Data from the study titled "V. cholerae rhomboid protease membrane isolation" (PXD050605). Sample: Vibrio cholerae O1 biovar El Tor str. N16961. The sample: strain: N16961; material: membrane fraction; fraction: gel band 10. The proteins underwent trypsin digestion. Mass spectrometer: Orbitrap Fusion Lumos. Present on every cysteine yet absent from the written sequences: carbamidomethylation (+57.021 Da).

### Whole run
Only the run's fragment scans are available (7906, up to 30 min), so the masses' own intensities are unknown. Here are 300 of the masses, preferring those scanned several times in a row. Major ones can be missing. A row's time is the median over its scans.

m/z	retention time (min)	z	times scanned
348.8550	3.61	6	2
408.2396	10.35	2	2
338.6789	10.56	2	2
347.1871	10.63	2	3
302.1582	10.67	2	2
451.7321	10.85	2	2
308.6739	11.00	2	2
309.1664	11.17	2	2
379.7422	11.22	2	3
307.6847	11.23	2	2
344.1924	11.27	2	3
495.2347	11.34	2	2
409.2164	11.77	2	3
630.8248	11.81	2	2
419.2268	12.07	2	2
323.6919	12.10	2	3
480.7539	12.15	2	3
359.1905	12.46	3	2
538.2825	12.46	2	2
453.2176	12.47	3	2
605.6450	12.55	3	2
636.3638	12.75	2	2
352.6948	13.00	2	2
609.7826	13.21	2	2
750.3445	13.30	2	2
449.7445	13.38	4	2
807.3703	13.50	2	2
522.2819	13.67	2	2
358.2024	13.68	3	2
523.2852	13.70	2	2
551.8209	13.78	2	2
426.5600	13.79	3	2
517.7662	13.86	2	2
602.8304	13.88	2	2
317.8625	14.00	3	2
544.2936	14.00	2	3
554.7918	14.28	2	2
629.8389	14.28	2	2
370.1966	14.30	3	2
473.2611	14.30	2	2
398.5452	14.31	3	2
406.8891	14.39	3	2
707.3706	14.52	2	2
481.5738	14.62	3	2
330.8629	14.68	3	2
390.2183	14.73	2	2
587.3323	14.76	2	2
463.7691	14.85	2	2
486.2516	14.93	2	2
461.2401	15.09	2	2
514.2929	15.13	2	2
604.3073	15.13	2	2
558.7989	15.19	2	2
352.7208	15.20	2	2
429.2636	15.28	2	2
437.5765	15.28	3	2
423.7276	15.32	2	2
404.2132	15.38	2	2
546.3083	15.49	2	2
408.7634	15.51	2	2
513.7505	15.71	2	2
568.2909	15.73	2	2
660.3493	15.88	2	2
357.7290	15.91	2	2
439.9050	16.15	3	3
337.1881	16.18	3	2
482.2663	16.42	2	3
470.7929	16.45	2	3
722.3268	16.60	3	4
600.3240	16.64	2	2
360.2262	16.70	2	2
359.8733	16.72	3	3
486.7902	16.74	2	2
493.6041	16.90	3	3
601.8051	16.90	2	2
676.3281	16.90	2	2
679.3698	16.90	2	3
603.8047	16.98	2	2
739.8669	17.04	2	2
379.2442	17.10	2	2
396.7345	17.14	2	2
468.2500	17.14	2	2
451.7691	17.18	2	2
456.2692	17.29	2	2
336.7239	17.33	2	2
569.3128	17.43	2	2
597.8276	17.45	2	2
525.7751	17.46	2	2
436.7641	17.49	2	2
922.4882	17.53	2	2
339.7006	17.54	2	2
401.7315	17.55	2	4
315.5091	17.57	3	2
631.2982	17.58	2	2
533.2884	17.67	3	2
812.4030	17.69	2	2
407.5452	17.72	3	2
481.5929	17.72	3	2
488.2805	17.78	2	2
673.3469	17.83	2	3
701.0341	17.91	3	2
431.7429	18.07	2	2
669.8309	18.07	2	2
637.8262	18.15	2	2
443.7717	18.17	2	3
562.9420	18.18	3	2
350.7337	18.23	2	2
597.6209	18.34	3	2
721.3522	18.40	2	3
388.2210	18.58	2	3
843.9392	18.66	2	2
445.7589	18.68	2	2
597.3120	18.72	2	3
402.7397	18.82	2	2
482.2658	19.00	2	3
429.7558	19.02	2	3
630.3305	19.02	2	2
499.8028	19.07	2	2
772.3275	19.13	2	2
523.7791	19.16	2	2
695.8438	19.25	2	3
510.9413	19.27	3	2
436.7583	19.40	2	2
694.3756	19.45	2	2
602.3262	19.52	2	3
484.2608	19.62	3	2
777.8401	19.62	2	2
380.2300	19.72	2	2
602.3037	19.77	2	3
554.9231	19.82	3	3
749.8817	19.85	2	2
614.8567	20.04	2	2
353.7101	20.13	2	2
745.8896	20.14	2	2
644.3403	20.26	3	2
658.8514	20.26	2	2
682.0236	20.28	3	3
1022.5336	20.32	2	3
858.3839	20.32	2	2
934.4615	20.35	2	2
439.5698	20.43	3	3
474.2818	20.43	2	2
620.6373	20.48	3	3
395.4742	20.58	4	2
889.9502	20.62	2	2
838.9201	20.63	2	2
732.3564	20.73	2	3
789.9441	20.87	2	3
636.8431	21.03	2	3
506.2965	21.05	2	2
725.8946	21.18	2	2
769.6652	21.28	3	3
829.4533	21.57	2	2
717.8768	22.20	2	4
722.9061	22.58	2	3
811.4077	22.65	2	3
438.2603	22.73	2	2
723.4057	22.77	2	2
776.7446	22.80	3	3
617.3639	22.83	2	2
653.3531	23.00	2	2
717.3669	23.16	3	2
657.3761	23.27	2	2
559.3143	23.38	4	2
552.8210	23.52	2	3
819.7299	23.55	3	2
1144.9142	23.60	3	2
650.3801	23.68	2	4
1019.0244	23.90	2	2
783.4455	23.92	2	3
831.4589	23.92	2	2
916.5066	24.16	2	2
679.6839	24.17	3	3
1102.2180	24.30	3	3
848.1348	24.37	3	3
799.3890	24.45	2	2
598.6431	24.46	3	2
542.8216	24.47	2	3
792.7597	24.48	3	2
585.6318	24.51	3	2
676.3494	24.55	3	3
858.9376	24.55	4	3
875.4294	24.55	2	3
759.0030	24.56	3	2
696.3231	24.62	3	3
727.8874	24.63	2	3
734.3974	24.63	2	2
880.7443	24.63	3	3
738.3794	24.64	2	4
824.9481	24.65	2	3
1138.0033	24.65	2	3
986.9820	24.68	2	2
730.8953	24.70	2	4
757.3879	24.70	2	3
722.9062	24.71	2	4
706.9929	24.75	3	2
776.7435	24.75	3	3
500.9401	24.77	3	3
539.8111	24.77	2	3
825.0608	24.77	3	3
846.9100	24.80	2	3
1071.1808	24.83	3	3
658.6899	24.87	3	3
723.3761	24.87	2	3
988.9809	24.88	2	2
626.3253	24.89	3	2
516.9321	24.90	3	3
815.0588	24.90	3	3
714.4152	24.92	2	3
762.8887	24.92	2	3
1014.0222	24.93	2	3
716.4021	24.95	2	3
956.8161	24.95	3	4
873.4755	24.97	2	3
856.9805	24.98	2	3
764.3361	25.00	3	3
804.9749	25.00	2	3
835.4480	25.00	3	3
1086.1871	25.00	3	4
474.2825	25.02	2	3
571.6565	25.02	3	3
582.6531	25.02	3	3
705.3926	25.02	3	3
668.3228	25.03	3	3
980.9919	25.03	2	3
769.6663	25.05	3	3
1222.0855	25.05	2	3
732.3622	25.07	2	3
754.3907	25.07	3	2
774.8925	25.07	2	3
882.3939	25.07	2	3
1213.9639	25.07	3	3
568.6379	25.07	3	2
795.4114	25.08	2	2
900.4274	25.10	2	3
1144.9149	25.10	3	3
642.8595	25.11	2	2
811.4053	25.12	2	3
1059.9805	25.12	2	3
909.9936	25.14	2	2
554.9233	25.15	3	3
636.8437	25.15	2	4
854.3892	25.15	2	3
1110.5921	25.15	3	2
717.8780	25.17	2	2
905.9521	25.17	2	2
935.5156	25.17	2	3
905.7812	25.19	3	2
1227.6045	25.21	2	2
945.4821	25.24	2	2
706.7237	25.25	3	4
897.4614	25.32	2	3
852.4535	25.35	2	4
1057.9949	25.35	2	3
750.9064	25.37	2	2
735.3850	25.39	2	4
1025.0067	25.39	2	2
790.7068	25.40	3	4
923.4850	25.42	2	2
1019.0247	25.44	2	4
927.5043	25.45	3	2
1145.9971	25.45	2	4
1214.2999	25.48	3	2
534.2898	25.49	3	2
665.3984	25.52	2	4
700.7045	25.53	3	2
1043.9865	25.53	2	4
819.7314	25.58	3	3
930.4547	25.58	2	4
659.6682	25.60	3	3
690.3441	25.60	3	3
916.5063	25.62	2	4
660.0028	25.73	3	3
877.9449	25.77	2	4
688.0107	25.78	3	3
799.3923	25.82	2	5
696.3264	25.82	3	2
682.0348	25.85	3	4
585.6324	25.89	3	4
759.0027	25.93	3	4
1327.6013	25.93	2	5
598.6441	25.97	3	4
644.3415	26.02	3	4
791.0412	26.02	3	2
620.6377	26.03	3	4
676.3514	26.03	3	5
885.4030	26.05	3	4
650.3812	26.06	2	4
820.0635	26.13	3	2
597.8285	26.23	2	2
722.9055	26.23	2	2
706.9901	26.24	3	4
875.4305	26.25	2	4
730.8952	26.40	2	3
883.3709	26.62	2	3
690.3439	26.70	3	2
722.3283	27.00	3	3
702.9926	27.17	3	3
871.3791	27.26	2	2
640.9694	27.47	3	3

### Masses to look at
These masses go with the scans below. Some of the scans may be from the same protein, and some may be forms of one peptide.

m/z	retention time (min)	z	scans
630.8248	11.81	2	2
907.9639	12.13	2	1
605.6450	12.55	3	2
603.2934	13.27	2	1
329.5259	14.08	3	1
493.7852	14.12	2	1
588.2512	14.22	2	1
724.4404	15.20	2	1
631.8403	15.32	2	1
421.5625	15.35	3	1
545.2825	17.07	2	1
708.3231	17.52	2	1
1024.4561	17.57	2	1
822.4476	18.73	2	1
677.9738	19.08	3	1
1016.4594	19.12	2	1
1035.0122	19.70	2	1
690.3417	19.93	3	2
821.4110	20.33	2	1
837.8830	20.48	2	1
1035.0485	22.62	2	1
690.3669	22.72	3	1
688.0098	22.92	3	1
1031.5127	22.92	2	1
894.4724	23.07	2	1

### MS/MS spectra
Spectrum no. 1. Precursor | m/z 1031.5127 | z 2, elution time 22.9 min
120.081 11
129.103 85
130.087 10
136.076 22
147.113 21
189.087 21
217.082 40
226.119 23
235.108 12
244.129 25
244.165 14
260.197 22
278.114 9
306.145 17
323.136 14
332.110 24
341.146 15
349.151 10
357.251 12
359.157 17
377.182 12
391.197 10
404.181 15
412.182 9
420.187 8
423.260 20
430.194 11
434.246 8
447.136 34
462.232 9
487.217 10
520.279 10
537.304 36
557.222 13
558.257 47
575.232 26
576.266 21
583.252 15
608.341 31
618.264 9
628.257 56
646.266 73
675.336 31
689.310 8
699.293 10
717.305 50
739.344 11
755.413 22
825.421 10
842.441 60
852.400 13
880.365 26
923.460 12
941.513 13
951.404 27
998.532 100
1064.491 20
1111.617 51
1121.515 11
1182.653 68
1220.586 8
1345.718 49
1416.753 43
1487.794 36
First choice: SEDDKAAYAIGVSFANYLK, confident, 99%
Source protein: Peptidyl-prolyl cis-trans isomerase (VC_0354, Q9KV04)
Peak assignments: 998.532: y9, 129.103: y1-H2O, 646.266: b6, 1182.653: y11, 842.441: y7, 628.257: b6-H2O, 1111.617: y10, 717.305: b7, 1345.718: y12, 1416.753: y13, 217.082: b2, 537.304: y4, 1487.794: y14, 447.136: b4, 608.341: y5, 951.404: b9, 575.232: b5, 880.365: b8, 244.129: int. DK, 332.110: b3, 260.197: y2, 755.413: y6, 136.076: Y immonium, 147.113: y1, 189.087: a2, 423.260: y3, 1064.491: b10, 306.145: int. AAY, 359.157: int. DDK, 557.222: b5-H2O, 941.513: y8, 235.108: int. AY, 377.182: int. AAYA, 1121.515: b11, 430.194: int. DDKA, 120.081: F immonium, 520.279: y4-NH3, 130.087: y1-NH3, 391.197: int. NYL, 699.293: b7-H2O, 349.151: int. ANY, 825.421: y7-NH3, 462.232: int. ANYL, 278.114: int. NY, 689.310: a7, 420.187: int. SFAN, 1220.586: b12

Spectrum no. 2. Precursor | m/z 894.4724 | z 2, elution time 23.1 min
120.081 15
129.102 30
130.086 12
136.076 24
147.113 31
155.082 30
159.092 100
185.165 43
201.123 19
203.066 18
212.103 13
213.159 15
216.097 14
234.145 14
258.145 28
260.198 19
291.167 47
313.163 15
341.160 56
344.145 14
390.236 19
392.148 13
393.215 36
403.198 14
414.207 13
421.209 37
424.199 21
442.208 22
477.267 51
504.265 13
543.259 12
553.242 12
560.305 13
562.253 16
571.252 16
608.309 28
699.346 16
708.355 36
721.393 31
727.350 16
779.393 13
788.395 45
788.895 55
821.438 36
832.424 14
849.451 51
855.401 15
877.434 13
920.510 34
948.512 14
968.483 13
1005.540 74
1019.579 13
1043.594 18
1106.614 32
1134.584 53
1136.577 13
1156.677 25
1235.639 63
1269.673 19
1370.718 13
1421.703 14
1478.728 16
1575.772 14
First choice: VIPGWTEGVQLMSVGSK, confident, 99%
Source protein: Peptidyl-prolyl cis-trans isomerase (VC_0354, Q9KV04)
Peak assignments: 159.092: W immonium, 1005.540: y10, 1235.639: y12, 341.160: int. PGW, 788.895: y15(2+)+i, 1134.584: y11, 477.267: y5, 849.451: y8, 291.167: y3, 788.395: y15(2+), 185.165: a2, 721.393: y7, 147.113: y1, 129.102: y1-H2O, 155.082: int. PG, 608.309: y6, 442.208: int. PGWT, 390.236: y4, 571.252: int. PGWTE, 1478.728: y14, 213.159: b2, 1575.772: y15, 832.424: y8-NH3, 948.512: y9, 234.145: y2, 1421.703: y13, 779.393: y15-H2O(2+), 130.086: y1-NH3

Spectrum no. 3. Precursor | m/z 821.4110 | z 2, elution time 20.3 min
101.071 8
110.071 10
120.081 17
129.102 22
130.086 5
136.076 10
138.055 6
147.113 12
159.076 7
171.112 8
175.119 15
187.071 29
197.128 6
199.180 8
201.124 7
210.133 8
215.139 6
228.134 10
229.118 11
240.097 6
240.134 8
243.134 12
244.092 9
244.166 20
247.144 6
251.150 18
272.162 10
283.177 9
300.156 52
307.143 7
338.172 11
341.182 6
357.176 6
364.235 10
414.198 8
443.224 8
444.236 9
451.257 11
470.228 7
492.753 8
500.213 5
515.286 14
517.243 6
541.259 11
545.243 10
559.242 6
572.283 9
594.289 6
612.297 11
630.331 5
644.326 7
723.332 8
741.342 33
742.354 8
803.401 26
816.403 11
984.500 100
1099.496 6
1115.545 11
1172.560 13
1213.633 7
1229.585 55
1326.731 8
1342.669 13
First choice: GEILGGMPAATEAAEPK, confident, 99%
Source protein: Small ribosomal subunit protein uS3 (rpsC, Q9KNZ0)
Peak assignments: 984.500: y10, 1229.585: y13, 300.156: b3, 187.071: b2, 129.102: y1-H2O, 244.166: y2, 515.286: y5, 1172.560: y12, 1342.669: y14, 147.113: y1, 243.134: int. EI, 1115.545: y11, 816.403: y8, 541.259: int. PAATEA, 272.162: a3, 228.134: int. LGG, 171.112: int. LG, 492.753: y10(2+), 240.134: int. PAA, 470.228: int. PAATE, 644.326: y6, 159.076: a2, 215.139: int. EI-CO, 341.182: int. PAAT, 130.086: y1-NH3

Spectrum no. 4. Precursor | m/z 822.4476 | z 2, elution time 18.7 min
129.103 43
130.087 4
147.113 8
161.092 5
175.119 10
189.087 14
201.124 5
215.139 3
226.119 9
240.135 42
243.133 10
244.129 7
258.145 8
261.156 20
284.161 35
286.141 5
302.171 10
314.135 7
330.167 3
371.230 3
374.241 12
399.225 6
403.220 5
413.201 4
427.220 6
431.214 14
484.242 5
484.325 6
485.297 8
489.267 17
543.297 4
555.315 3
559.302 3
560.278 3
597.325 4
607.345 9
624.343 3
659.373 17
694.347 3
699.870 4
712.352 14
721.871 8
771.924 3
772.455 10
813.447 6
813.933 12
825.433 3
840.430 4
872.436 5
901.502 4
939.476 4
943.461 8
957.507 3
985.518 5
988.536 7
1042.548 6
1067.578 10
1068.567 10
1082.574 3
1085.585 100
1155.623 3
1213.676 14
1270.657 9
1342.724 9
First choice: TSIEKPSEIGIDLNK, confident, 99%
Source protein: Peptidyl-prolyl cis-trans isomerase (VC_0354, Q9KV04)
Peak assignments: 1085.585: y10, 129.103: y1-H2O, 240.135: int. EK-H2O, 284.161: b3-H2O, 261.156: y2, 489.267: y4, 659.373: y6, 1213.676: y11, 431.214: b4, 189.087: b2, 813.933: parent-NH3(2+), 374.241: y3, 1067.578: y10-H2O, 1068.567: y10-NH3, 772.455: y7, 302.171: b3, 243.133: int. IE, 1270.657: b12, 607.345: y11(2+), 1342.724: y12, 147.113: y1, 258.145: int. EK, 988.536: y9, 244.129: y2-NH3, 314.135: int. PSE, 399.225: int. IGID, 427.220: int. PSEI, 813.447: parent-H2O(2+), 1042.548: b10, 985.518: b9, 286.141: int. GID, 403.220: a4, 484.242: int. PSEIG, 201.124: int. SI, 161.092: a2, 872.436: b8, 901.502: y8, 597.325: int. PSEIGI, 413.201: b4-H2O, 130.087: y1-NH3, 543.297: y10(2+), 371.230: int. IEK, 330.167: int. SIE, 215.139: int. IE-CO, 1155.623: b11, 771.924: y14(2+)

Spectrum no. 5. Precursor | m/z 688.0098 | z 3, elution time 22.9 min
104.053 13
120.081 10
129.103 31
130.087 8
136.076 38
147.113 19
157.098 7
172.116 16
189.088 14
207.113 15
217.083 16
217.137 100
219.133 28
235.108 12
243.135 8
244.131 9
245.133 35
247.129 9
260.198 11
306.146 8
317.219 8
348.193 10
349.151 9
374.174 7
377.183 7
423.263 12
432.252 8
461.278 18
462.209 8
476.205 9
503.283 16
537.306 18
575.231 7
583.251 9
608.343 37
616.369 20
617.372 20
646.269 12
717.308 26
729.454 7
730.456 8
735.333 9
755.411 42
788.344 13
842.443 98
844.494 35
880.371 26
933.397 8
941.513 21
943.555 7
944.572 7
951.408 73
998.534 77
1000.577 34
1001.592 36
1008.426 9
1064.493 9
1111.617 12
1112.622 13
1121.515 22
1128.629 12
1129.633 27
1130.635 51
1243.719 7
The same neutral mass as scan 1, in a different charge state and at about the same time. The peaks in common include that scan's y3, y4, y5, y6, y7, y8, y9 and y10.
First choice: SEDDKAAYAIGVSFANYLK, confident, 99%
Source protein: Peptidyl-prolyl cis-trans isomerase (VC_0354, Q9KV04)
Peak assignments: 842.443: y7, 998.534: y9, 951.408: b9, 755.411: y6, 136.076: Y immonium, 608.343: y5, 129.103: y1-H2O, 880.371: b8, 717.308: b7, 1121.515: b11, 941.513: y8, 147.113: y1, 537.306: y4, 217.083: b2, 207.113: int. AY-CO, 189.088: a2, 1112.622: y10+i, 423.263: y3, 646.269: b6, 1111.617: y10, 235.108: int. AY, 260.198: y2, 120.081: F immonium, 348.193: int. YAI, 244.131: int. DK, 1064.493: b10, 476.205: b9(2+), 349.151: int. ANY, 130.087: y1-NH3, 933.397: b9-H2O, 306.146: int. AAY, 157.098: int. GV, 575.231: b5, 377.183: int. AAYA
Probably mixed in: MLEGVNILADAVK, 2+, precursor 686.88. Ions: 245.133: b2, 317.219: y3, 374.174: b3, 503.283: y5, 616.369: y6, 729.454: y7, 1128.629: y11

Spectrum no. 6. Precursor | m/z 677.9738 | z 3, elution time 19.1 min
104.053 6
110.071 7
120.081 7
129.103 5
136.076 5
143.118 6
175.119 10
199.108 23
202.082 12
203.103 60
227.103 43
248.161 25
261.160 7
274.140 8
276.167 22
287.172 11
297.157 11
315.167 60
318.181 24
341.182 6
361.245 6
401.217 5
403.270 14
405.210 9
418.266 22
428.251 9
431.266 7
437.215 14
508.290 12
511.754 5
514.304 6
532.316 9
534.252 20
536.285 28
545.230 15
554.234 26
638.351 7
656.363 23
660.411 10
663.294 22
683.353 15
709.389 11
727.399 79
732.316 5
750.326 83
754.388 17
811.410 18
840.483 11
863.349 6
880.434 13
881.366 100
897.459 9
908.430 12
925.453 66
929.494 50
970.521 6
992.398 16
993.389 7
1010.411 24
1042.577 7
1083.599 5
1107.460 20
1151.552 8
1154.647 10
First choice: GIEHVFAGNPEMSEEETR, confident, 99%
Source protein: Peptidyl-prolyl cis-trans isomerase (VC_0354, Q9KV04)
Peak assignments: 881.366: y7, 750.326: y6, 925.453: b9, 227.103: int. PE, 536.285: b5, 554.234: y9(2+), 318.181: int. VFA, 1010.411: y8, 199.108: int. PE-CO, 276.167: y2, 663.294: y5, 534.252: y4, 1107.460: y9, 811.410: b8, 754.388: b7, 992.398: y8-H2O, 545.230: y9-H2O(2+), 683.353: b6, 437.215: b4, 508.290: a5, 908.430: b9-NH3, 175.119: y1, 405.210: y3, 897.459: a9, 1151.552: b11, 993.389: y8-NH3, 120.081: F immonium, 110.071: H immonium, 863.349: y7-H2O, 143.118: a2, 104.053: M immonium, 511.754: b10(2+), 732.316: y6-H2O

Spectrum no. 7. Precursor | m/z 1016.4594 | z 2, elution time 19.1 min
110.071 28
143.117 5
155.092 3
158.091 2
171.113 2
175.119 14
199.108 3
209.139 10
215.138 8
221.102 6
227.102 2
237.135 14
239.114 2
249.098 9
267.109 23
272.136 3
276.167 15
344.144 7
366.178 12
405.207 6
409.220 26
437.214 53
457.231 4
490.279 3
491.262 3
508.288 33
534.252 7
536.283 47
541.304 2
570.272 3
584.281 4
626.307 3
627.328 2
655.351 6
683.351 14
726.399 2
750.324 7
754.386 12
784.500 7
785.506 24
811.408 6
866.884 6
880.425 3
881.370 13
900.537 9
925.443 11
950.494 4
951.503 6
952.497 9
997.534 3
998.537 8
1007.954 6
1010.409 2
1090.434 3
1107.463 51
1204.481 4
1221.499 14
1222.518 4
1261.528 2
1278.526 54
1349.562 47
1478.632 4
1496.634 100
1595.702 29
Same neutral mass as scan 6, in a different charge state and at about the same time. Shared peaks include scan 6's y1, y2, y3, y4, y6, y7, y8 and y9.
First choice: GIEHVFAGNPEMSEEETR, confident, 99%
Source protein: Peptidyl-prolyl cis-trans isomerase (VC_0354, Q9KV04)
Peak assignments: 1496.634: y13, 1278.526: y11, 437.214: b4, 1107.463: y9, 536.283: b5, 1349.562: y12, 508.288: a5, 1595.702: y14, 110.071: H immonium, 409.220: a4, 267.109: int. EH, 276.167: y2, 683.351: b6, 237.135: int. HV, 175.119: y1, 1221.499: y10, 881.370: y7, 754.386: b7, 366.178: int. EHV, 209.139: int. HV-CO, 249.098: int. EH-H2O, 534.252: y4, 750.324: y6, 405.207: y3, 811.408: b8, 866.884: y15(2+), 143.117: a2, 1478.632: y13-H2O, 1204.481: y10-NH3, 1090.434: y9-NH3, 199.108: int. PE-CO, 171.113: b2, 1010.409: y8, 158.091: y1-NH3, 227.102: int. PE, 239.114: int. EH-CO

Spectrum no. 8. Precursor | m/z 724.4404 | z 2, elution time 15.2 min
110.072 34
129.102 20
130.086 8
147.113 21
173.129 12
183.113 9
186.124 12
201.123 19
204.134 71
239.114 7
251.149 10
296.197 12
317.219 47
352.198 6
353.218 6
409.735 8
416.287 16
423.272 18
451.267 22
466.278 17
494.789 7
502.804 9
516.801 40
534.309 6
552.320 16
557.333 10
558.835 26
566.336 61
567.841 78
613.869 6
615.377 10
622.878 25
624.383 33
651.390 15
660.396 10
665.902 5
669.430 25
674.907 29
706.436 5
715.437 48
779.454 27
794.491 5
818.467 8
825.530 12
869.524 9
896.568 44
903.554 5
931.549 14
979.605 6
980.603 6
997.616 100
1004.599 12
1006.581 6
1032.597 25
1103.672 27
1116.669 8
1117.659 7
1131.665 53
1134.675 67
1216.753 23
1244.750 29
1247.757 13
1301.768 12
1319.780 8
First choice: VTIHTARPGVVIGK, confident, 99%
Source protein: Small ribosomal subunit protein uS3 (rpsC, Q9KNZ0)
Peak assignments: 997.616: y10, 567.841: y11(2+), 204.134: y2, 1134.675: y11, 566.336: b11(2+), 1131.665: b11, 715.437: parent-H2O(2+), 317.219: y3, 896.568: y9, 516.801: b10(2+), 110.072: H immonium, 624.383: y12(2+), 674.907: y13(2+), 1244.750: b12, 779.454: b7, 1103.672: a11, 558.835: y11-H2O(2+), 669.430: y7, 1032.597: b10, 622.878: b12(2+), 1216.753: a12, 451.267: b4, 147.113: y1, 129.102: y1-H2O, 201.123: b2, 423.272: a4, 416.287: y4, 552.320: b5, 651.390: b13(2+), 1247.757: y12, 1004.599: a10, 173.129: a2, 825.530: y8, 296.197: b3-H2O, 186.124: y2-H2O, 1301.768: b13, 615.377: y12-H2O(2+), 557.333: b11-H2O(2+), 251.149: int. IH, 183.113: b2-H2O, 130.086: y1-NH3, 1116.669: y11-H2O, 239.114: int. HT, 1117.659: y11-NH3, 352.198: int. TIH, 980.603: y10-H2O+i, 979.605: y10-H2O, 353.218: int. PGVV, 534.309: b5-H2O, 613.869: b12-H2O(2+), 665.902: y13-H2O(2+)

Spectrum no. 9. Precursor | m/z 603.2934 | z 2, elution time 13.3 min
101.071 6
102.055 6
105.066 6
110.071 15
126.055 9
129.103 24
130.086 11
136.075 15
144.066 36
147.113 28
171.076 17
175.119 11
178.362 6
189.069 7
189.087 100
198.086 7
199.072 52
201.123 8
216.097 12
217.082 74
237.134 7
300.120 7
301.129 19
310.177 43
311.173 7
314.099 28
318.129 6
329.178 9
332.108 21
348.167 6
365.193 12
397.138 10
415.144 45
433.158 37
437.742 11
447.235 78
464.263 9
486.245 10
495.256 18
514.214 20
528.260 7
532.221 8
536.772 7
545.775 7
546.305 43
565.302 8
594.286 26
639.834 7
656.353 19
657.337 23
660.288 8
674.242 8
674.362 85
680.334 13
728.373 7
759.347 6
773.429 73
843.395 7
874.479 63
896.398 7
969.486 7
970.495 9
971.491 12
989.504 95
First choice: DTDTVQVHYK, confident, 99%
Source protein: Peptidyl-prolyl cis-trans isomerase (VC_0354, Q9KV04)
Peak assignments: 189.087: a2, 989.504: y8, 674.362: y5, 447.235: y3, 217.082: b2, 773.429: y6, 874.479: y7, 199.072: b2-H2O, 415.144: b4-H2O, 310.177: y2, 546.305: y4, 433.158: b4, 147.113: y1, 314.099: b3-H2O, 594.286: parent-H2O(2+), 129.103: y1-H2O, 657.337: y5-NH3, 332.108: b3, 514.214: b5-H2O, 301.129: int. HY, 495.256: y8(2+), 136.075: Y immonium, 110.071: H immonium, 365.193: int. QVH, 971.491: y8-H2O, 130.086: y1-NH3, 437.742: y7(2+), 464.263: int. VQVH, 660.288: b6, 532.221: b5, 201.123: int. TV, 528.260: int. QVHY, 237.134: int. VH, 545.775: y9(2+), 300.120: int. TDT-H2O, 536.772: y9-H2O(2+), 759.347: b7, 101.071: Q immonium, 318.129: int. TDT

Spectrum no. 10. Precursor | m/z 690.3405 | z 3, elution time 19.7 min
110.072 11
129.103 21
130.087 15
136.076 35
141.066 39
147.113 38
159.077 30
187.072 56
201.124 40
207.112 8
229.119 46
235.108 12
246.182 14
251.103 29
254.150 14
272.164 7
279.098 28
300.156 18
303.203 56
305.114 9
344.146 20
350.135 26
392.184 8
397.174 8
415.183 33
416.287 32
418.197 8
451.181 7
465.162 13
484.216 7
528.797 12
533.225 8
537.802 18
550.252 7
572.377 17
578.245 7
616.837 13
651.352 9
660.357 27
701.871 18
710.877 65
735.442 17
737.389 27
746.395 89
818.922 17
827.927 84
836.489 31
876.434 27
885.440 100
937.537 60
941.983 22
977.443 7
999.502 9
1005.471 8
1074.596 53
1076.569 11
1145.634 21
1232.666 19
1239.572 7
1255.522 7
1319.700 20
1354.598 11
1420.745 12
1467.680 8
First choice: ADIDYATSSAHTTYGVIGVK, probable, 90%
Source protein: Small ribosomal subunit protein uS3 (rpsC, Q9KNZ0)
Peak assignments: 885.440: y17(2+), 746.395: y15(2+), 827.927: y16(2+), 710.877: y14(2+), 937.537: y9, 303.203: y3, 187.072: b2, 1074.596: y10, 229.119: int. DI, 201.124: int. DI-CO, 147.113: y1, 136.076: Y immonium, 415.183: b4, 416.287: y4, 836.489: y8, 159.077: a2, 251.103: int. DY-CO, 279.098: int. DY, 660.357: y13(2+), 737.389: y15-H2O(2+), 876.434: y17-H2O(2+), 350.135: int. DYA, 941.983: y18(2+), 1145.634: y11, 129.103: y1-H2O, 344.146: int. DID, 1319.700: y13, 1232.666: y12, 701.871: y14-H2O(2+), 537.802: y10(2+), 300.156: b3, 818.922: y16-H2O(2+), 572.377: y6, 735.442: y7, 130.087: y1-NH3, 246.182: y2, 616.837: y12(2+), 528.797: y10-H2O(2+), 1420.745: y14, 235.108: int. YA, 110.072: H immonium, 651.352: y13-H2O(2+), 999.502: y19(2+), 397.174: b4-H2O, 392.184: int. IDY, 207.112: int. YA-CO, 578.245: b5, 451.181: int. DYAT, 272.164: a3, 550.252: a5

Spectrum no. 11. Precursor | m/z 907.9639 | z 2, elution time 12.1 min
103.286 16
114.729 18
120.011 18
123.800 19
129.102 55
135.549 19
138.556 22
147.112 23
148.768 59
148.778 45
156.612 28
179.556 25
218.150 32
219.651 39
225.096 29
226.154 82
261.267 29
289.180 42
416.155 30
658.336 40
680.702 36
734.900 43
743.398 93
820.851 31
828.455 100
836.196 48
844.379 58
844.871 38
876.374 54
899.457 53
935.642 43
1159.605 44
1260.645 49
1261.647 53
First choice: EEAPKTETTPAAQTAAAK, probable, 90%
Source protein: Peptidyl-prolyl cis-trans isomerase (VC_0354, Q9KV04)
Peak assignments: 828.455: y9, 743.398: y15(2+), 129.102: y1-H2O, 899.457: parent-NH3(2+), 1261.647: y13+i, 1260.645: y13, 1159.605: y12, 658.336: int. PKTETT, 218.150: y2, 147.112: y1

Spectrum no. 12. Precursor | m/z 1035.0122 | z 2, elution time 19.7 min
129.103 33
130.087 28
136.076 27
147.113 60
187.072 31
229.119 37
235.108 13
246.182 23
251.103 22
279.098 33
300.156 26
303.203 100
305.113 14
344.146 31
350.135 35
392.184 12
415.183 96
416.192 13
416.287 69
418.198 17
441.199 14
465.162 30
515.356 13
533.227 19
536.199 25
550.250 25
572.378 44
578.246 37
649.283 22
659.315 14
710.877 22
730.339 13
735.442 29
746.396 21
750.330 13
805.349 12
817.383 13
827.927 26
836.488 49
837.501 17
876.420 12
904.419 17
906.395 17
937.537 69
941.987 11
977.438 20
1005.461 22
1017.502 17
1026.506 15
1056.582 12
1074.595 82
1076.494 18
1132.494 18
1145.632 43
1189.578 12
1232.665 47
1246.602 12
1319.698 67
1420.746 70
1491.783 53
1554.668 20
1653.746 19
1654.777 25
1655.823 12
The same neutral mass as scan 10, in a different charge state and at about the same time. Shared peaks include scan 10's y11, y12, y13, y14, y14(2+), y15(2+), y16(2+) and y18(2+).
First choice: ADIDYATSSAHTTYGVIGVK, confident, 99%
Source protein: Small ribosomal subunit protein uS3 (rpsC, Q9KNZ0)
Peak assignments: 303.203: y3, 415.183: b4, 1074.595: y10, 1420.746: y14, 416.287: y4, 937.537: y9, 1319.698: y13, 147.113: y1, 1491.783: y15, 836.488: y8, 1232.665: y12, 572.378: y6, 1145.632: y11, 229.119: int. DI, 578.246: b5, 350.135: int. DYA, 129.103: y1-H2O, 279.098: int. DY, 187.072: b2, 344.146: int. DID, 735.442: y7, 130.087: y1-NH3, 136.076: Y immonium, 300.156: b3, 827.927: y16(2+), 550.250: a5, 246.182: y2, 649.283: b6, 710.877: y14(2+), 251.103: int. DY-CO, 746.396: y15(2+), 1554.668: b15, 1653.746: b16, 1132.494: b11, 1026.506: parent-NH3(2+), 235.108: int. YA, 750.330: b7, 515.356: y5, 1056.582: y10-H2O, 392.184: int. IDY, 941.987: y18(2+)

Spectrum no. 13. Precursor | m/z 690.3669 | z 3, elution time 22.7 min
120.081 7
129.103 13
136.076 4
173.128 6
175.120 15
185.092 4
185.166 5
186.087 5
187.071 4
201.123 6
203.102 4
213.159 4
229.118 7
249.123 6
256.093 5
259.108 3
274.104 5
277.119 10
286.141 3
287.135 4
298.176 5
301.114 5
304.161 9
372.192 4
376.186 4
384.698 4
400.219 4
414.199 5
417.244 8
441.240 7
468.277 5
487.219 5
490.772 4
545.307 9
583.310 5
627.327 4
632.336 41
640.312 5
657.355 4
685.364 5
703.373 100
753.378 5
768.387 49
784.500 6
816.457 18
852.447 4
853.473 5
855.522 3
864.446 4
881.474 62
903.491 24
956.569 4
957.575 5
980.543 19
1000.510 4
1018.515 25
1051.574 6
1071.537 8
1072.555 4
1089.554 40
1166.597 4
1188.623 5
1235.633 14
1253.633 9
First choice: KPELDGQLVADSIASQLER, confident, 99%
Source protein: Small ribosomal subunit protein uS3 (rpsC, Q9KNZ0)
Peak assignments: 703.373: y6, 881.474: b8, 768.387: b7, 632.336: y5, 1089.554: y10, 1018.515: y9, 903.491: y8, 980.543: b9, 816.457: y7, 175.120: y1, 1235.633: b12-H2O, 545.307: y4, 304.161: y2, 1253.633: b12, 1071.537: y10-H2O, 417.244: y3, 441.240: b8(2+), 229.118: int. LD, 1051.574: b10, 173.128: int. SI-CO, 201.123: int. SI, 301.114: int. DGQ, 185.166: int. LV-CO, 1188.623: y11, 583.310: b5, 414.199: int. LDGQ, 274.104: int. ADS, 685.364: y6-H2O, 853.473: a8, 256.093: int. ADS-H2O, 468.277: b4, 186.087: int. GQ, 1166.597: b11, 627.327: b12(2+), 864.446: b8-NH3, 400.219: y3-NH3, 490.772: b9(2+), 187.071: int. AD, 376.186: b7-NH3(2+), 384.698: b7(2+), 287.135: y2-NH3, 213.159: int. LV, 1000.510: y9-H2O, 286.141: int. LDG

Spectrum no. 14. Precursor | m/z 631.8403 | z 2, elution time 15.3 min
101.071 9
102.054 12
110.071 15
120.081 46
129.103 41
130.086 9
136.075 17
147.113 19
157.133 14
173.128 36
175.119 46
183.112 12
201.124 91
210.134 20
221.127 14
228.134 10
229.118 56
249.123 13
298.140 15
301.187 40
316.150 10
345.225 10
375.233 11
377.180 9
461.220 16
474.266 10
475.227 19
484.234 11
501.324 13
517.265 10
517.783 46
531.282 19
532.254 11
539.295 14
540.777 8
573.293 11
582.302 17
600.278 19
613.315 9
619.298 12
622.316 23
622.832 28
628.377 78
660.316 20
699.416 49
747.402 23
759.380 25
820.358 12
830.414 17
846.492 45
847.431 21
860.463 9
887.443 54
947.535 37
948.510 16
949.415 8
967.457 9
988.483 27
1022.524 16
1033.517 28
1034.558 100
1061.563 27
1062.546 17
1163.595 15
First choice: VESTFAPIKDR, confident, 99%
Source protein: Methyl-accepting chemotaxis protein (VC_A0031, Q9KND4)
Peak assignments: 1034.558: y9, 201.124: a2, 628.377: y5, 229.118: b2, 699.416: y6, 120.081: F immonium, 175.119: y1, 517.783: y9(2+), 846.492: y7, 947.535: y8, 622.832: parent-H2O(2+), 582.302: y10(2+), 1163.595: y10, 298.140: b3-H2O, 221.127: int. TF-CO, 249.123: int. TF, 102.054: E immonium, 573.293: y10-H2O(2+), 474.266: y8(2+), 316.150: b3

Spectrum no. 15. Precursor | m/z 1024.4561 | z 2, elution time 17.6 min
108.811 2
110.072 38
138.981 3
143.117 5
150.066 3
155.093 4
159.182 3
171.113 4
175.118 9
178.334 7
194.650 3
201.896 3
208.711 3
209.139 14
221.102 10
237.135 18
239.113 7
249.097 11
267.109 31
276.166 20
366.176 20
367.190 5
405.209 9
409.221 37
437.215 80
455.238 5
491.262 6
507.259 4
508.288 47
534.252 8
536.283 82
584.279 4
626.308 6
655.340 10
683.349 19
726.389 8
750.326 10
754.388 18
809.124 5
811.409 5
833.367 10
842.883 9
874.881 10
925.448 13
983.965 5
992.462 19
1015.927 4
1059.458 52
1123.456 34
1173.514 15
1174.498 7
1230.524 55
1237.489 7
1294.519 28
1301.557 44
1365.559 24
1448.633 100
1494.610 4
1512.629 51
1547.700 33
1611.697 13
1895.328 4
Against scan 7, this peptide measures about 15.99 Da heavier. Recurring here: scan 7's b6, b7, b8, y1, y2, y3, y4 and y6. Moved by the same mass: that scan's y9 to 1123.456, y10 to 1237.489, y11 to 1294.519, y12 to 1365.559, y13 to 1512.629.
First choice: GIEHVFAGNPEM(ox)SEEETR, confident, 99%
Source protein: Peptidyl-prolyl cis-trans isomerase (VC_0354, Q9KV04)
Peak assignments: 1448.633: y13-CH4SO, 536.283: b5, 437.215: b4, 1230.524: y11-CH4SO, 1059.458: y9-CH4SO, 1512.629: y13, 508.288: a5, 1301.557: y12-CH4SO, 110.072: H immonium, 409.221: a4, 1123.456: y9, 1547.700: y14-CH4SO, 267.109: int. EH, 1294.519: y11, 1365.559: y12, 276.166: y2, 366.176: int. EHV, 683.349: b6, 237.135: int. HV, 754.388: b7, 209.139: int. HV-CO, 925.448: b9, 1611.697: y14, 249.097: int. EH-H2O, 750.326: y6, 833.367: y7-CH4SO, 874.881: y15(2+), 842.883: y15-CH4SO(2+), 175.118: y1, 405.209: y3, 726.389: a7, 534.252: y4, 1237.489: y10, 239.113: int. EH-CO, 811.409: b8, 143.117: a2, 455.238: int. HVFA, 1494.610: y13-H2O, 171.113: b2

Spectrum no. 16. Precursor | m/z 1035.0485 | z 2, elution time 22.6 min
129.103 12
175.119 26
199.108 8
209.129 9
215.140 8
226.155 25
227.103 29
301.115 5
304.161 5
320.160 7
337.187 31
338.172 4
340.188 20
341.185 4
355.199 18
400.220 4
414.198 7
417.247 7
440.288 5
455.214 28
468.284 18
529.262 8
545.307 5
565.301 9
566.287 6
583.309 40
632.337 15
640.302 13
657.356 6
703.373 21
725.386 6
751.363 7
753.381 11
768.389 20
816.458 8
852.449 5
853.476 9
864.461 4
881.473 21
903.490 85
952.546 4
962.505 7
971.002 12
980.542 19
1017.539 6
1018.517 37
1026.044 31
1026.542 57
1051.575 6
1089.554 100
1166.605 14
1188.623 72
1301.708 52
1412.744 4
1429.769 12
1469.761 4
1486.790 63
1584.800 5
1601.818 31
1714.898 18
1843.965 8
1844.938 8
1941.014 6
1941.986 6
The same neutral mass as scan 13, at another charge and at about the same time. The peaks in common include that scan's y4, y5, y6, y7, y8, y9, y10 and y11.
First choice: KPELDGQLVADSIASQLER, confident, 99%
Source protein: Small ribosomal subunit protein uS3 (rpsC, Q9KNZ0)
Peak assignments: 1089.554: y10, 903.490: y8, 1188.623: y11, 1486.790: y14, 1026.542: parent-NH3(2+), 1301.708: y12, 583.309: b5, 1018.517: y9, 337.187: b3-H2O, 1026.044: parent-H2O(2+), 1601.818: y15, 227.103: int. PE, 455.214: int. PELD, 175.119: y1, 226.155: b2, 703.373: y6, 881.473: b8, 768.389: b7, 340.188: int. PEL, 980.542: b9, 355.199: b3, 468.284: b4, 1714.898: y16, 632.337: y5, 1166.605: b11, 971.002: y18(2+), 1429.769: y13, 209.129: b2-NH3, 853.476: a8, 565.301: b5-H2O, 199.108: int. PE-CO, 816.458: y7, 414.198: int. LDGQ, 417.247: y3, 751.363: b7-NH3, 1051.575: b10, 566.287: b5-NH3, 301.115: int. DGQ, 1584.800: y15-NH3, 440.288: a4, 545.307: y4, 304.161: y2, 1469.761: y14-NH3, 952.546: a9, 338.172: b3-NH3, 1412.744: y13-NH3, 400.220: y3-NH3

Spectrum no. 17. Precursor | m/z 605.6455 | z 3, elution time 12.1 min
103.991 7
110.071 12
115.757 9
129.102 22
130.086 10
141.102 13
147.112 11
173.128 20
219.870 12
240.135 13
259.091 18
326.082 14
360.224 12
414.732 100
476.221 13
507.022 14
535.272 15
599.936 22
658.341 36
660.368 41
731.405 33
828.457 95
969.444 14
First choice: EEAPKTETTPAAQTAAAK, probable, 90%
Source protein: Peptidyl-prolyl cis-trans isomerase (VC_0354, Q9KV04)
Peak assignments: 414.732: y9(2+), 828.457: y9, 660.368: y7, 658.341: int. PKTETT, 731.405: y8, 129.102: y1-H2O, 259.091: b2, 969.444: b9-H2O, 240.135: int. PAA, 360.224: y4, 147.112: y1, 130.086: y1-NH3

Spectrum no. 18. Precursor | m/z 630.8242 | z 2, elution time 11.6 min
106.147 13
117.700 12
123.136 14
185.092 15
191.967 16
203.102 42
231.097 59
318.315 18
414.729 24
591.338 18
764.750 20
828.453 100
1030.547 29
First choice: TETTPAAQTAAAK, possible, 60%; none of these, possible, 40%
Source protein: Peptidyl-prolyl cis-trans isomerase (VC_0354, Q9KV04), if the peptide is right
Peak assignments: 828.453: y9, 231.097: b2, 203.102: a2, 1030.547: y11, 414.729: y9(2+)

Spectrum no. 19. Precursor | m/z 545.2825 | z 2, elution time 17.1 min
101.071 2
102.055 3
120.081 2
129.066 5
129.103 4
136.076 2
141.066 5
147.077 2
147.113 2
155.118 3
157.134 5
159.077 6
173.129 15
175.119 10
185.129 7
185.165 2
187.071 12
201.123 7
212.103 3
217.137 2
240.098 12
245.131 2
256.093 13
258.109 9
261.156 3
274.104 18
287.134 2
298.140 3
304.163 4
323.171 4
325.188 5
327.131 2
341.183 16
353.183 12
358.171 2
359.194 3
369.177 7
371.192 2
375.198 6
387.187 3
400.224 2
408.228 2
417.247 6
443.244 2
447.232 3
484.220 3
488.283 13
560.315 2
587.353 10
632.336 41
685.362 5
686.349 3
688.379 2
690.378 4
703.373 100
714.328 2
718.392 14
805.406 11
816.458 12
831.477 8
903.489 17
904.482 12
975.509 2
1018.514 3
Compared with scan 13, this peptide measures about 979.53 Da lighter. The peaks in common include that scan's y1, y2, y3, y5, y6, y7, y8 and y9. Moved by the same mass: that scan's b11 to 187.071 (b2 here), b12 to 274.104 (b3 here).
First choice: ADSIASQLER, confident, 99%
Source protein: Small ribosomal subunit protein uS3 (rpsC, Q9KNZ0)
Peak assignments: 703.373: y6, 632.336: y5, 274.104: b3, 903.489: y8, 173.129: int. SI-CO, 256.093: b3-H2O, 353.183: int. QLE-H2O, 816.458: y7, 187.071: b2, 175.119: y1, 369.177: b4-H2O, 201.123: int. SI, 185.129: int. IA, 417.247: y3, 159.077: a2, 157.134: int. IA-CO, 685.362: y6-H2O, 304.163: y2, 359.194: a4, 102.055: E immonium, 387.187: b4, 686.349: y6-NH3, 1018.514: y9, 371.192: int. QLE, 400.224: y3-NH3, 101.071: Q immonium, 287.134: y2-NH3, 443.244: y8-H2O(2+)

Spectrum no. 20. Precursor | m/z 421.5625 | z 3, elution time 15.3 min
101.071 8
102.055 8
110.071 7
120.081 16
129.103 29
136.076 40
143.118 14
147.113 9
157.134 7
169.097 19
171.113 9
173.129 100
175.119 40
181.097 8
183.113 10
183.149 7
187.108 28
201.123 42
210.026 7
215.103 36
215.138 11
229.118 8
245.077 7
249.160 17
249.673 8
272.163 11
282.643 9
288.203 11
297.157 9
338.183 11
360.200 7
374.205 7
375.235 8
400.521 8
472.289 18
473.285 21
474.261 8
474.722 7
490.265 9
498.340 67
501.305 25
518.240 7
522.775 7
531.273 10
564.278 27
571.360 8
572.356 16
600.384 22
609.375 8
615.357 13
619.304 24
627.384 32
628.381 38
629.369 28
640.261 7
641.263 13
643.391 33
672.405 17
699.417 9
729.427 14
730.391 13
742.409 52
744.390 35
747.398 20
First choice: TVNSLKEDLSR picked at isotope +1, probable, 90%
Source protein: Macrodomain Ter protein (matP, Q9KS02)
Peak assignments: 173.129: a2, 201.123: b2, 175.119: y1, 619.304: y5, 747.398: y6, 183.113: b2-H2O, 490.265: y4, 297.157: b3-H2O, 375.235: y3, 474.261: y8(2+), 102.055: E immonium, 522.775: y9-NH3(2+), 374.205: y6(2+)

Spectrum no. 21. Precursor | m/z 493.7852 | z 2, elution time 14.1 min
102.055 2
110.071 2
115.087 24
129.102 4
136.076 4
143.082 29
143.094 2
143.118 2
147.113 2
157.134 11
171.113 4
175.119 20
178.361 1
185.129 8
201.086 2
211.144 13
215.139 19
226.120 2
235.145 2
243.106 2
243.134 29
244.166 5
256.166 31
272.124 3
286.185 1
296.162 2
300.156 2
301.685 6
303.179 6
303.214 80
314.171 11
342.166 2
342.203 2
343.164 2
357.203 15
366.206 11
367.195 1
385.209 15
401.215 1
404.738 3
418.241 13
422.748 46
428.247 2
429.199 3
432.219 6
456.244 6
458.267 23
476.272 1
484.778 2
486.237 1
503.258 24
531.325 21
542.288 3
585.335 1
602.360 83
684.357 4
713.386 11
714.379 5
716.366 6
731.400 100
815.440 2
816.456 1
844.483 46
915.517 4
First choice: AALEALDKR, confident, 99%
Source protein: Peptidyl-prolyl cis-trans isomerase (VC_0354, Q9KV04)
Peak assignments: 731.400: y6, 602.360: y5, 303.214: y2, 844.483: y7, 422.748: y7(2+), 256.166: b3, 143.082: b2, 243.134: int. LE, 115.087: a2, 458.267: y8(2+), 531.325: y4, 175.119: y1, 215.139: int. LE-CO, 385.209: b4, 357.203: y6-H2O(2+), 418.241: y3, 314.171: int. ALE, 157.134: int. AL-CO, 366.206: y6(2+), 185.129: int. AL, 301.685: y5(2+), 456.244: b5, 714.379: y6-NH3, 684.357: b7, 429.199: int. EALD, 102.055: E immonium, 428.247: a5, 484.778: parent-H2O(2+), 201.086: int. EA, 296.162: int. ALE-H2O, 300.156: int. ALD, 585.335: y5-NH3, 286.185: y2-NH3, 367.195: b4-H2O, 401.215: y3-NH3

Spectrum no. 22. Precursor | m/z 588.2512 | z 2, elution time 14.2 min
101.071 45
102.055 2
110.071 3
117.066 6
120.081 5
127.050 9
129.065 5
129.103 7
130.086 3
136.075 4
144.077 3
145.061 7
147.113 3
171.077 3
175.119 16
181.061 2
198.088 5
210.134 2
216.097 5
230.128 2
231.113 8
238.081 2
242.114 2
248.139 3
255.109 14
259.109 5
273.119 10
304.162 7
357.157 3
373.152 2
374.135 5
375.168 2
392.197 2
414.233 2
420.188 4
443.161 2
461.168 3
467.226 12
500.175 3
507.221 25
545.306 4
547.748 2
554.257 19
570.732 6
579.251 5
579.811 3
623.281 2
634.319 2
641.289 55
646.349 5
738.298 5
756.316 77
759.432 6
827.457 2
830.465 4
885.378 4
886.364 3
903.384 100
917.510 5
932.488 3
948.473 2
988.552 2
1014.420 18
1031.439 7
First choice: GSQFDSSYER, confident, 99%
Source protein: Peptidyl-prolyl cis-trans isomerase (VC_0354, Q9KV04)
Peak assignments: 903.384: y7, 756.316: y6, 641.289: y5, 101.071: Q immonium, 507.221: y8-H2O(2+), 554.257: y4, 1014.420: y8-NH3, 175.119: y1, 255.109: b3-H2O, 467.226: y3, 273.119: b3, 127.050: b2-H2O, 304.162: y2, 145.061: b2, 1031.439: y8, 117.066: a2, 198.088: int. SQ-H2O, 738.298: y6-H2O, 579.251: parent-H2O(2+), 120.081: F immonium, 216.097: int. SQ, 885.378: y7-H2O, 420.188: b4, 136.075: Y immonium, 886.364: y7-NH3, 623.281: y5-H2O, 102.055: E immonium

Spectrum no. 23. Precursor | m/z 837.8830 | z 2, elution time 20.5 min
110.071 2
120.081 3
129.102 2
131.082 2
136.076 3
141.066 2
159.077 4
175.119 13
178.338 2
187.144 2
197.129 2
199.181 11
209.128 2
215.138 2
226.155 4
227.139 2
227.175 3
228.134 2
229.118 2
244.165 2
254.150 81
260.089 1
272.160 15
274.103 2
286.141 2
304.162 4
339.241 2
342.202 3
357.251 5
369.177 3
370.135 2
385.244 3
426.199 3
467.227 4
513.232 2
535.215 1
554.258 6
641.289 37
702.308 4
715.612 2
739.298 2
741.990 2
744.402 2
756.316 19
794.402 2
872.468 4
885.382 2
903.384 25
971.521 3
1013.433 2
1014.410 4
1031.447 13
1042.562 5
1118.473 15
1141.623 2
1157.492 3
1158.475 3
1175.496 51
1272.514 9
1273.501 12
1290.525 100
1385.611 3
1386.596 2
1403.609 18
Relative to scan 22, this peptide measures about 499.26 Da heavier. Recurring here: that scan's y1, y2, y3, y4, y5, y6, y7 and y8.
First choice: GTLIDGSQFDSSYER, confident, 99%
Source protein: Peptidyl-prolyl cis-trans isomerase (VC_0354, Q9KV04)
Peak assignments: 1290.525: y11, 254.150: b3-H2O, 1175.496: y10, 641.289: y5, 903.384: y7, 756.316: y6, 1403.609: y12, 272.160: b3, 1118.473: y9, 1031.447: y8, 175.119: y1, 1273.501: y11-NH3, 199.181: int. LI-CO, 1272.514: y11-H2O, 554.258: y4, 357.251: a4, 702.308: y12(2+), 1014.410: y8-NH3, 304.162: y2, 159.077: b2, 467.227: y3, 1158.475: y10-NH3, 1157.492: y10-H2O, 120.081: F immonium, 136.076: Y immonium, 342.202: int. LID, 227.175: int. LI, 385.244: b4, 1013.433: y8-H2O, 141.066: b2-H2O, 187.144: int. TL-CO, 215.138: int. TL, 229.118: int. ID, 286.141: int. IDG, 885.382: y7-H2O, 131.082: a2, 244.165: a3, 197.129: int. TL-H2O, 260.089: int. DGS

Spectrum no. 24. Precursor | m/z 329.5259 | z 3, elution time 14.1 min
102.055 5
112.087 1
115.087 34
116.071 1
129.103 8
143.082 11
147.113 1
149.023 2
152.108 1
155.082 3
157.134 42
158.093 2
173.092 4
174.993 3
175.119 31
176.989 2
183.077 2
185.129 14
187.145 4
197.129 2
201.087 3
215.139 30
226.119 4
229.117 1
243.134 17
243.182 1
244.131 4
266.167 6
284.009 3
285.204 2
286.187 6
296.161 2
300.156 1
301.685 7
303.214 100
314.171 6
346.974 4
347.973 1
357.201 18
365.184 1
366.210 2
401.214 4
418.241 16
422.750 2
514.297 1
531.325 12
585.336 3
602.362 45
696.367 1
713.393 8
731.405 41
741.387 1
The same neutral mass as scan 21, in a different charge state and at about the same time. Recurring here: that scan's y2, y3, y4, y5, y5(2+), y6, y6(2+) and y7(2+).
First choice: AALEALDKR, confident, 99%
Source protein: Peptidyl-prolyl cis-trans isomerase (VC_0354, Q9KV04)
Peak assignments: 303.214: y2, 602.362: y5, 157.134: int. AL-CO, 731.405: y6, 115.087: a2, 175.119: y1, 215.139: int. LE-CO, 357.201: y6-H2O(2+), 243.134: int. LE, 418.241: y3, 185.129: int. AL, 531.325: y4, 143.082: b2, 713.393: y6-H2O, 301.685: y5(2+), 314.171: int. ALE, 286.187: y2-NH3, 266.167: y4(2+), 102.055: E immonium, 173.092: int. EA-CO, 244.131: int. DK, 401.214: y3-NH3, 585.336: y5-NH3, 201.087: int. EA, 183.077: int. EA-H2O, 158.093: y1-NH3, 422.750: y7(2+), 366.210: y6(2+), 285.204: y2-H2O, 296.161: int. ALE-H2O, 229.117: int. LD, 514.297: y4-NH3, 300.156: int. ALD, 112.087: R-NH3 immonium

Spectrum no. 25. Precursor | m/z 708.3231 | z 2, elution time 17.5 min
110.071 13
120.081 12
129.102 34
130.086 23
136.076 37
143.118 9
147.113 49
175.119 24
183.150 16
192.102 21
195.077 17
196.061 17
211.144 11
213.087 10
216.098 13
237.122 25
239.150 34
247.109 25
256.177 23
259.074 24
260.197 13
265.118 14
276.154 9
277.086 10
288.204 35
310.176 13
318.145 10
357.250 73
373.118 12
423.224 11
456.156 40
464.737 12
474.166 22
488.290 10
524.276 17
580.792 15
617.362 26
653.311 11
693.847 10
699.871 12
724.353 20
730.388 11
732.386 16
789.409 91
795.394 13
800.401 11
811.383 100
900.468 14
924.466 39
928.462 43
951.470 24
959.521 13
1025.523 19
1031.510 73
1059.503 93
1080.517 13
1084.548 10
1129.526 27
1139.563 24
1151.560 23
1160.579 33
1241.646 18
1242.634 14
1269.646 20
First choice: EM(ox)NTISAETFEK, confident, 99%
Source protein: Methyl-accepting chemotaxis protein (VC_A0031, Q9KND4)
Peak assignments: 811.383: y7, 147.113: y1, 924.466: y8, 129.102: y1-H2O, 1139.563: y10, 259.074: b2-H2O, 130.086: y1-NH3, 474.166: b4-H2O, 724.353: y6, 1025.523: y9, 524.276: y4, 373.118: b3-H2O, 120.081: F immonium, 423.224: y3, 653.311: y5, 277.086: b2, 213.087: b2-CH4SO, 276.154: y2
Probably mixed in: VRPGFEGGQMPLK, 2+, precursor 708.38. Ions: 256.177: b2, 260.197: y2, 357.250: y3, 488.290: y4, 730.388: y7, 800.401: b8, 928.462: b9, 1059.503: b10, 1160.579: y11, 1269.646: b12

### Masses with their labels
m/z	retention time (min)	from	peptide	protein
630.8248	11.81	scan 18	TETTPAAQTAAAK (uncertain)	Peptidyl-prolyl cis-trans isomerase (Q9KV04), if the peptide is right
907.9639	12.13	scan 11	EEAPKTETTPAAQTAAAK	Peptidyl-prolyl cis-trans isomerase (Q9KV04)
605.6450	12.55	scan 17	EEAPKTETTPAAQTAAAK	Peptidyl-prolyl cis-trans isomerase (Q9KV04)
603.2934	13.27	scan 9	DTDTVQVHYK	Peptidyl-prolyl cis-trans isomerase (Q9KV04)
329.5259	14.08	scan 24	AALEALDKR	Peptidyl-prolyl cis-trans isomerase (Q9KV04)
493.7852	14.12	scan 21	AALEALDKR	Peptidyl-prolyl cis-trans isomerase (Q9KV04)
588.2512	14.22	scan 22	GSQFDSSYER	Peptidyl-prolyl cis-trans isomerase (Q9KV04)
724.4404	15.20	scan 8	VTIHTARPGVVIGK	rpsC
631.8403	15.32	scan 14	VESTFAPIKDR	Methyl-accepting chemotaxis protein (Q9KND4)
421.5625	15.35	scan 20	TVNSLKEDLSR picked at isotope +1	matP
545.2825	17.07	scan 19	ADSIASQLER	rpsC
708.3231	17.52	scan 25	EM(ox)NTISAETFEK	Methyl-accepting chemotaxis protein (Q9KND4)
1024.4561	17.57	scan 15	GIEHVFAGNPEM(ox)SEEETR	Peptidyl-prolyl cis-trans isomerase (Q9KV04)
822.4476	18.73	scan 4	TSIEKPSEIGIDLNK	Peptidyl-prolyl cis-trans isomerase (Q9KV04)
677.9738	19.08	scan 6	GIEHVFAGNPEMSEEETR	Peptidyl-prolyl cis-trans isomerase (Q9KV04)
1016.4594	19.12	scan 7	GIEHVFAGNPEMSEEETR	Peptidyl-prolyl cis-trans isomerase (Q9KV04)
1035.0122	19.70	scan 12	ADIDYATSSAHTTYGVIGVK	rpsC
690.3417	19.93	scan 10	ADIDYATSSAHTTYGVIGVK	rpsC
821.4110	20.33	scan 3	GEILGGMPAATEAAEPK	rpsC
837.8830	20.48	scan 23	GTLIDGSQFDSSYER	Peptidyl-prolyl cis-trans isomerase (Q9KV04)
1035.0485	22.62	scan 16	KPELDGQLVADSIASQLER	rpsC
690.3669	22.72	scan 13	KPELDGQLVADSIASQLER	rpsC
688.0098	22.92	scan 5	SEDDKAAYAIGVSFANYLK	Peptidyl-prolyl cis-trans isomerase (Q9KV04)
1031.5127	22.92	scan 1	SEDDKAAYAIGVSFANYLK	Peptidyl-prolyl cis-trans isomerase (Q9KV04)
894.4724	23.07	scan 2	VIPGWTEGVQLMSVGSK	Peptidyl-prolyl cis-trans isomerase (Q9KV04)

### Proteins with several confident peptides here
- Scans 1, 2, 4, 5, 6, 7, 9, 11, 15, 17, 21, 22, 23 and 24: 9 peptides of Peptidyl-prolyl cis-trans isomerase (VC_0354, Q9KV04). These scans cover residues 23-40, 46-79, 85-111, 166-190 and 201-217 of its 259 residues. Scan 18 may belong here too.
- Scans 3, 8, 10, 12, 13, 16 and 19: 5 peptides of Small ribosomal subunit protein uS3 (rpsC, Q9KNZ0). These scans cover residues 66-79, 108-126, 180-199 and 205-221 of its 233 residues.
- Scans 14 and 25: 2 peptides of Methyl-accepting chemotaxis protein (VC_A0031, Q9KND4). These scans cover residues 35-46 and 239-249 of its 521 residues.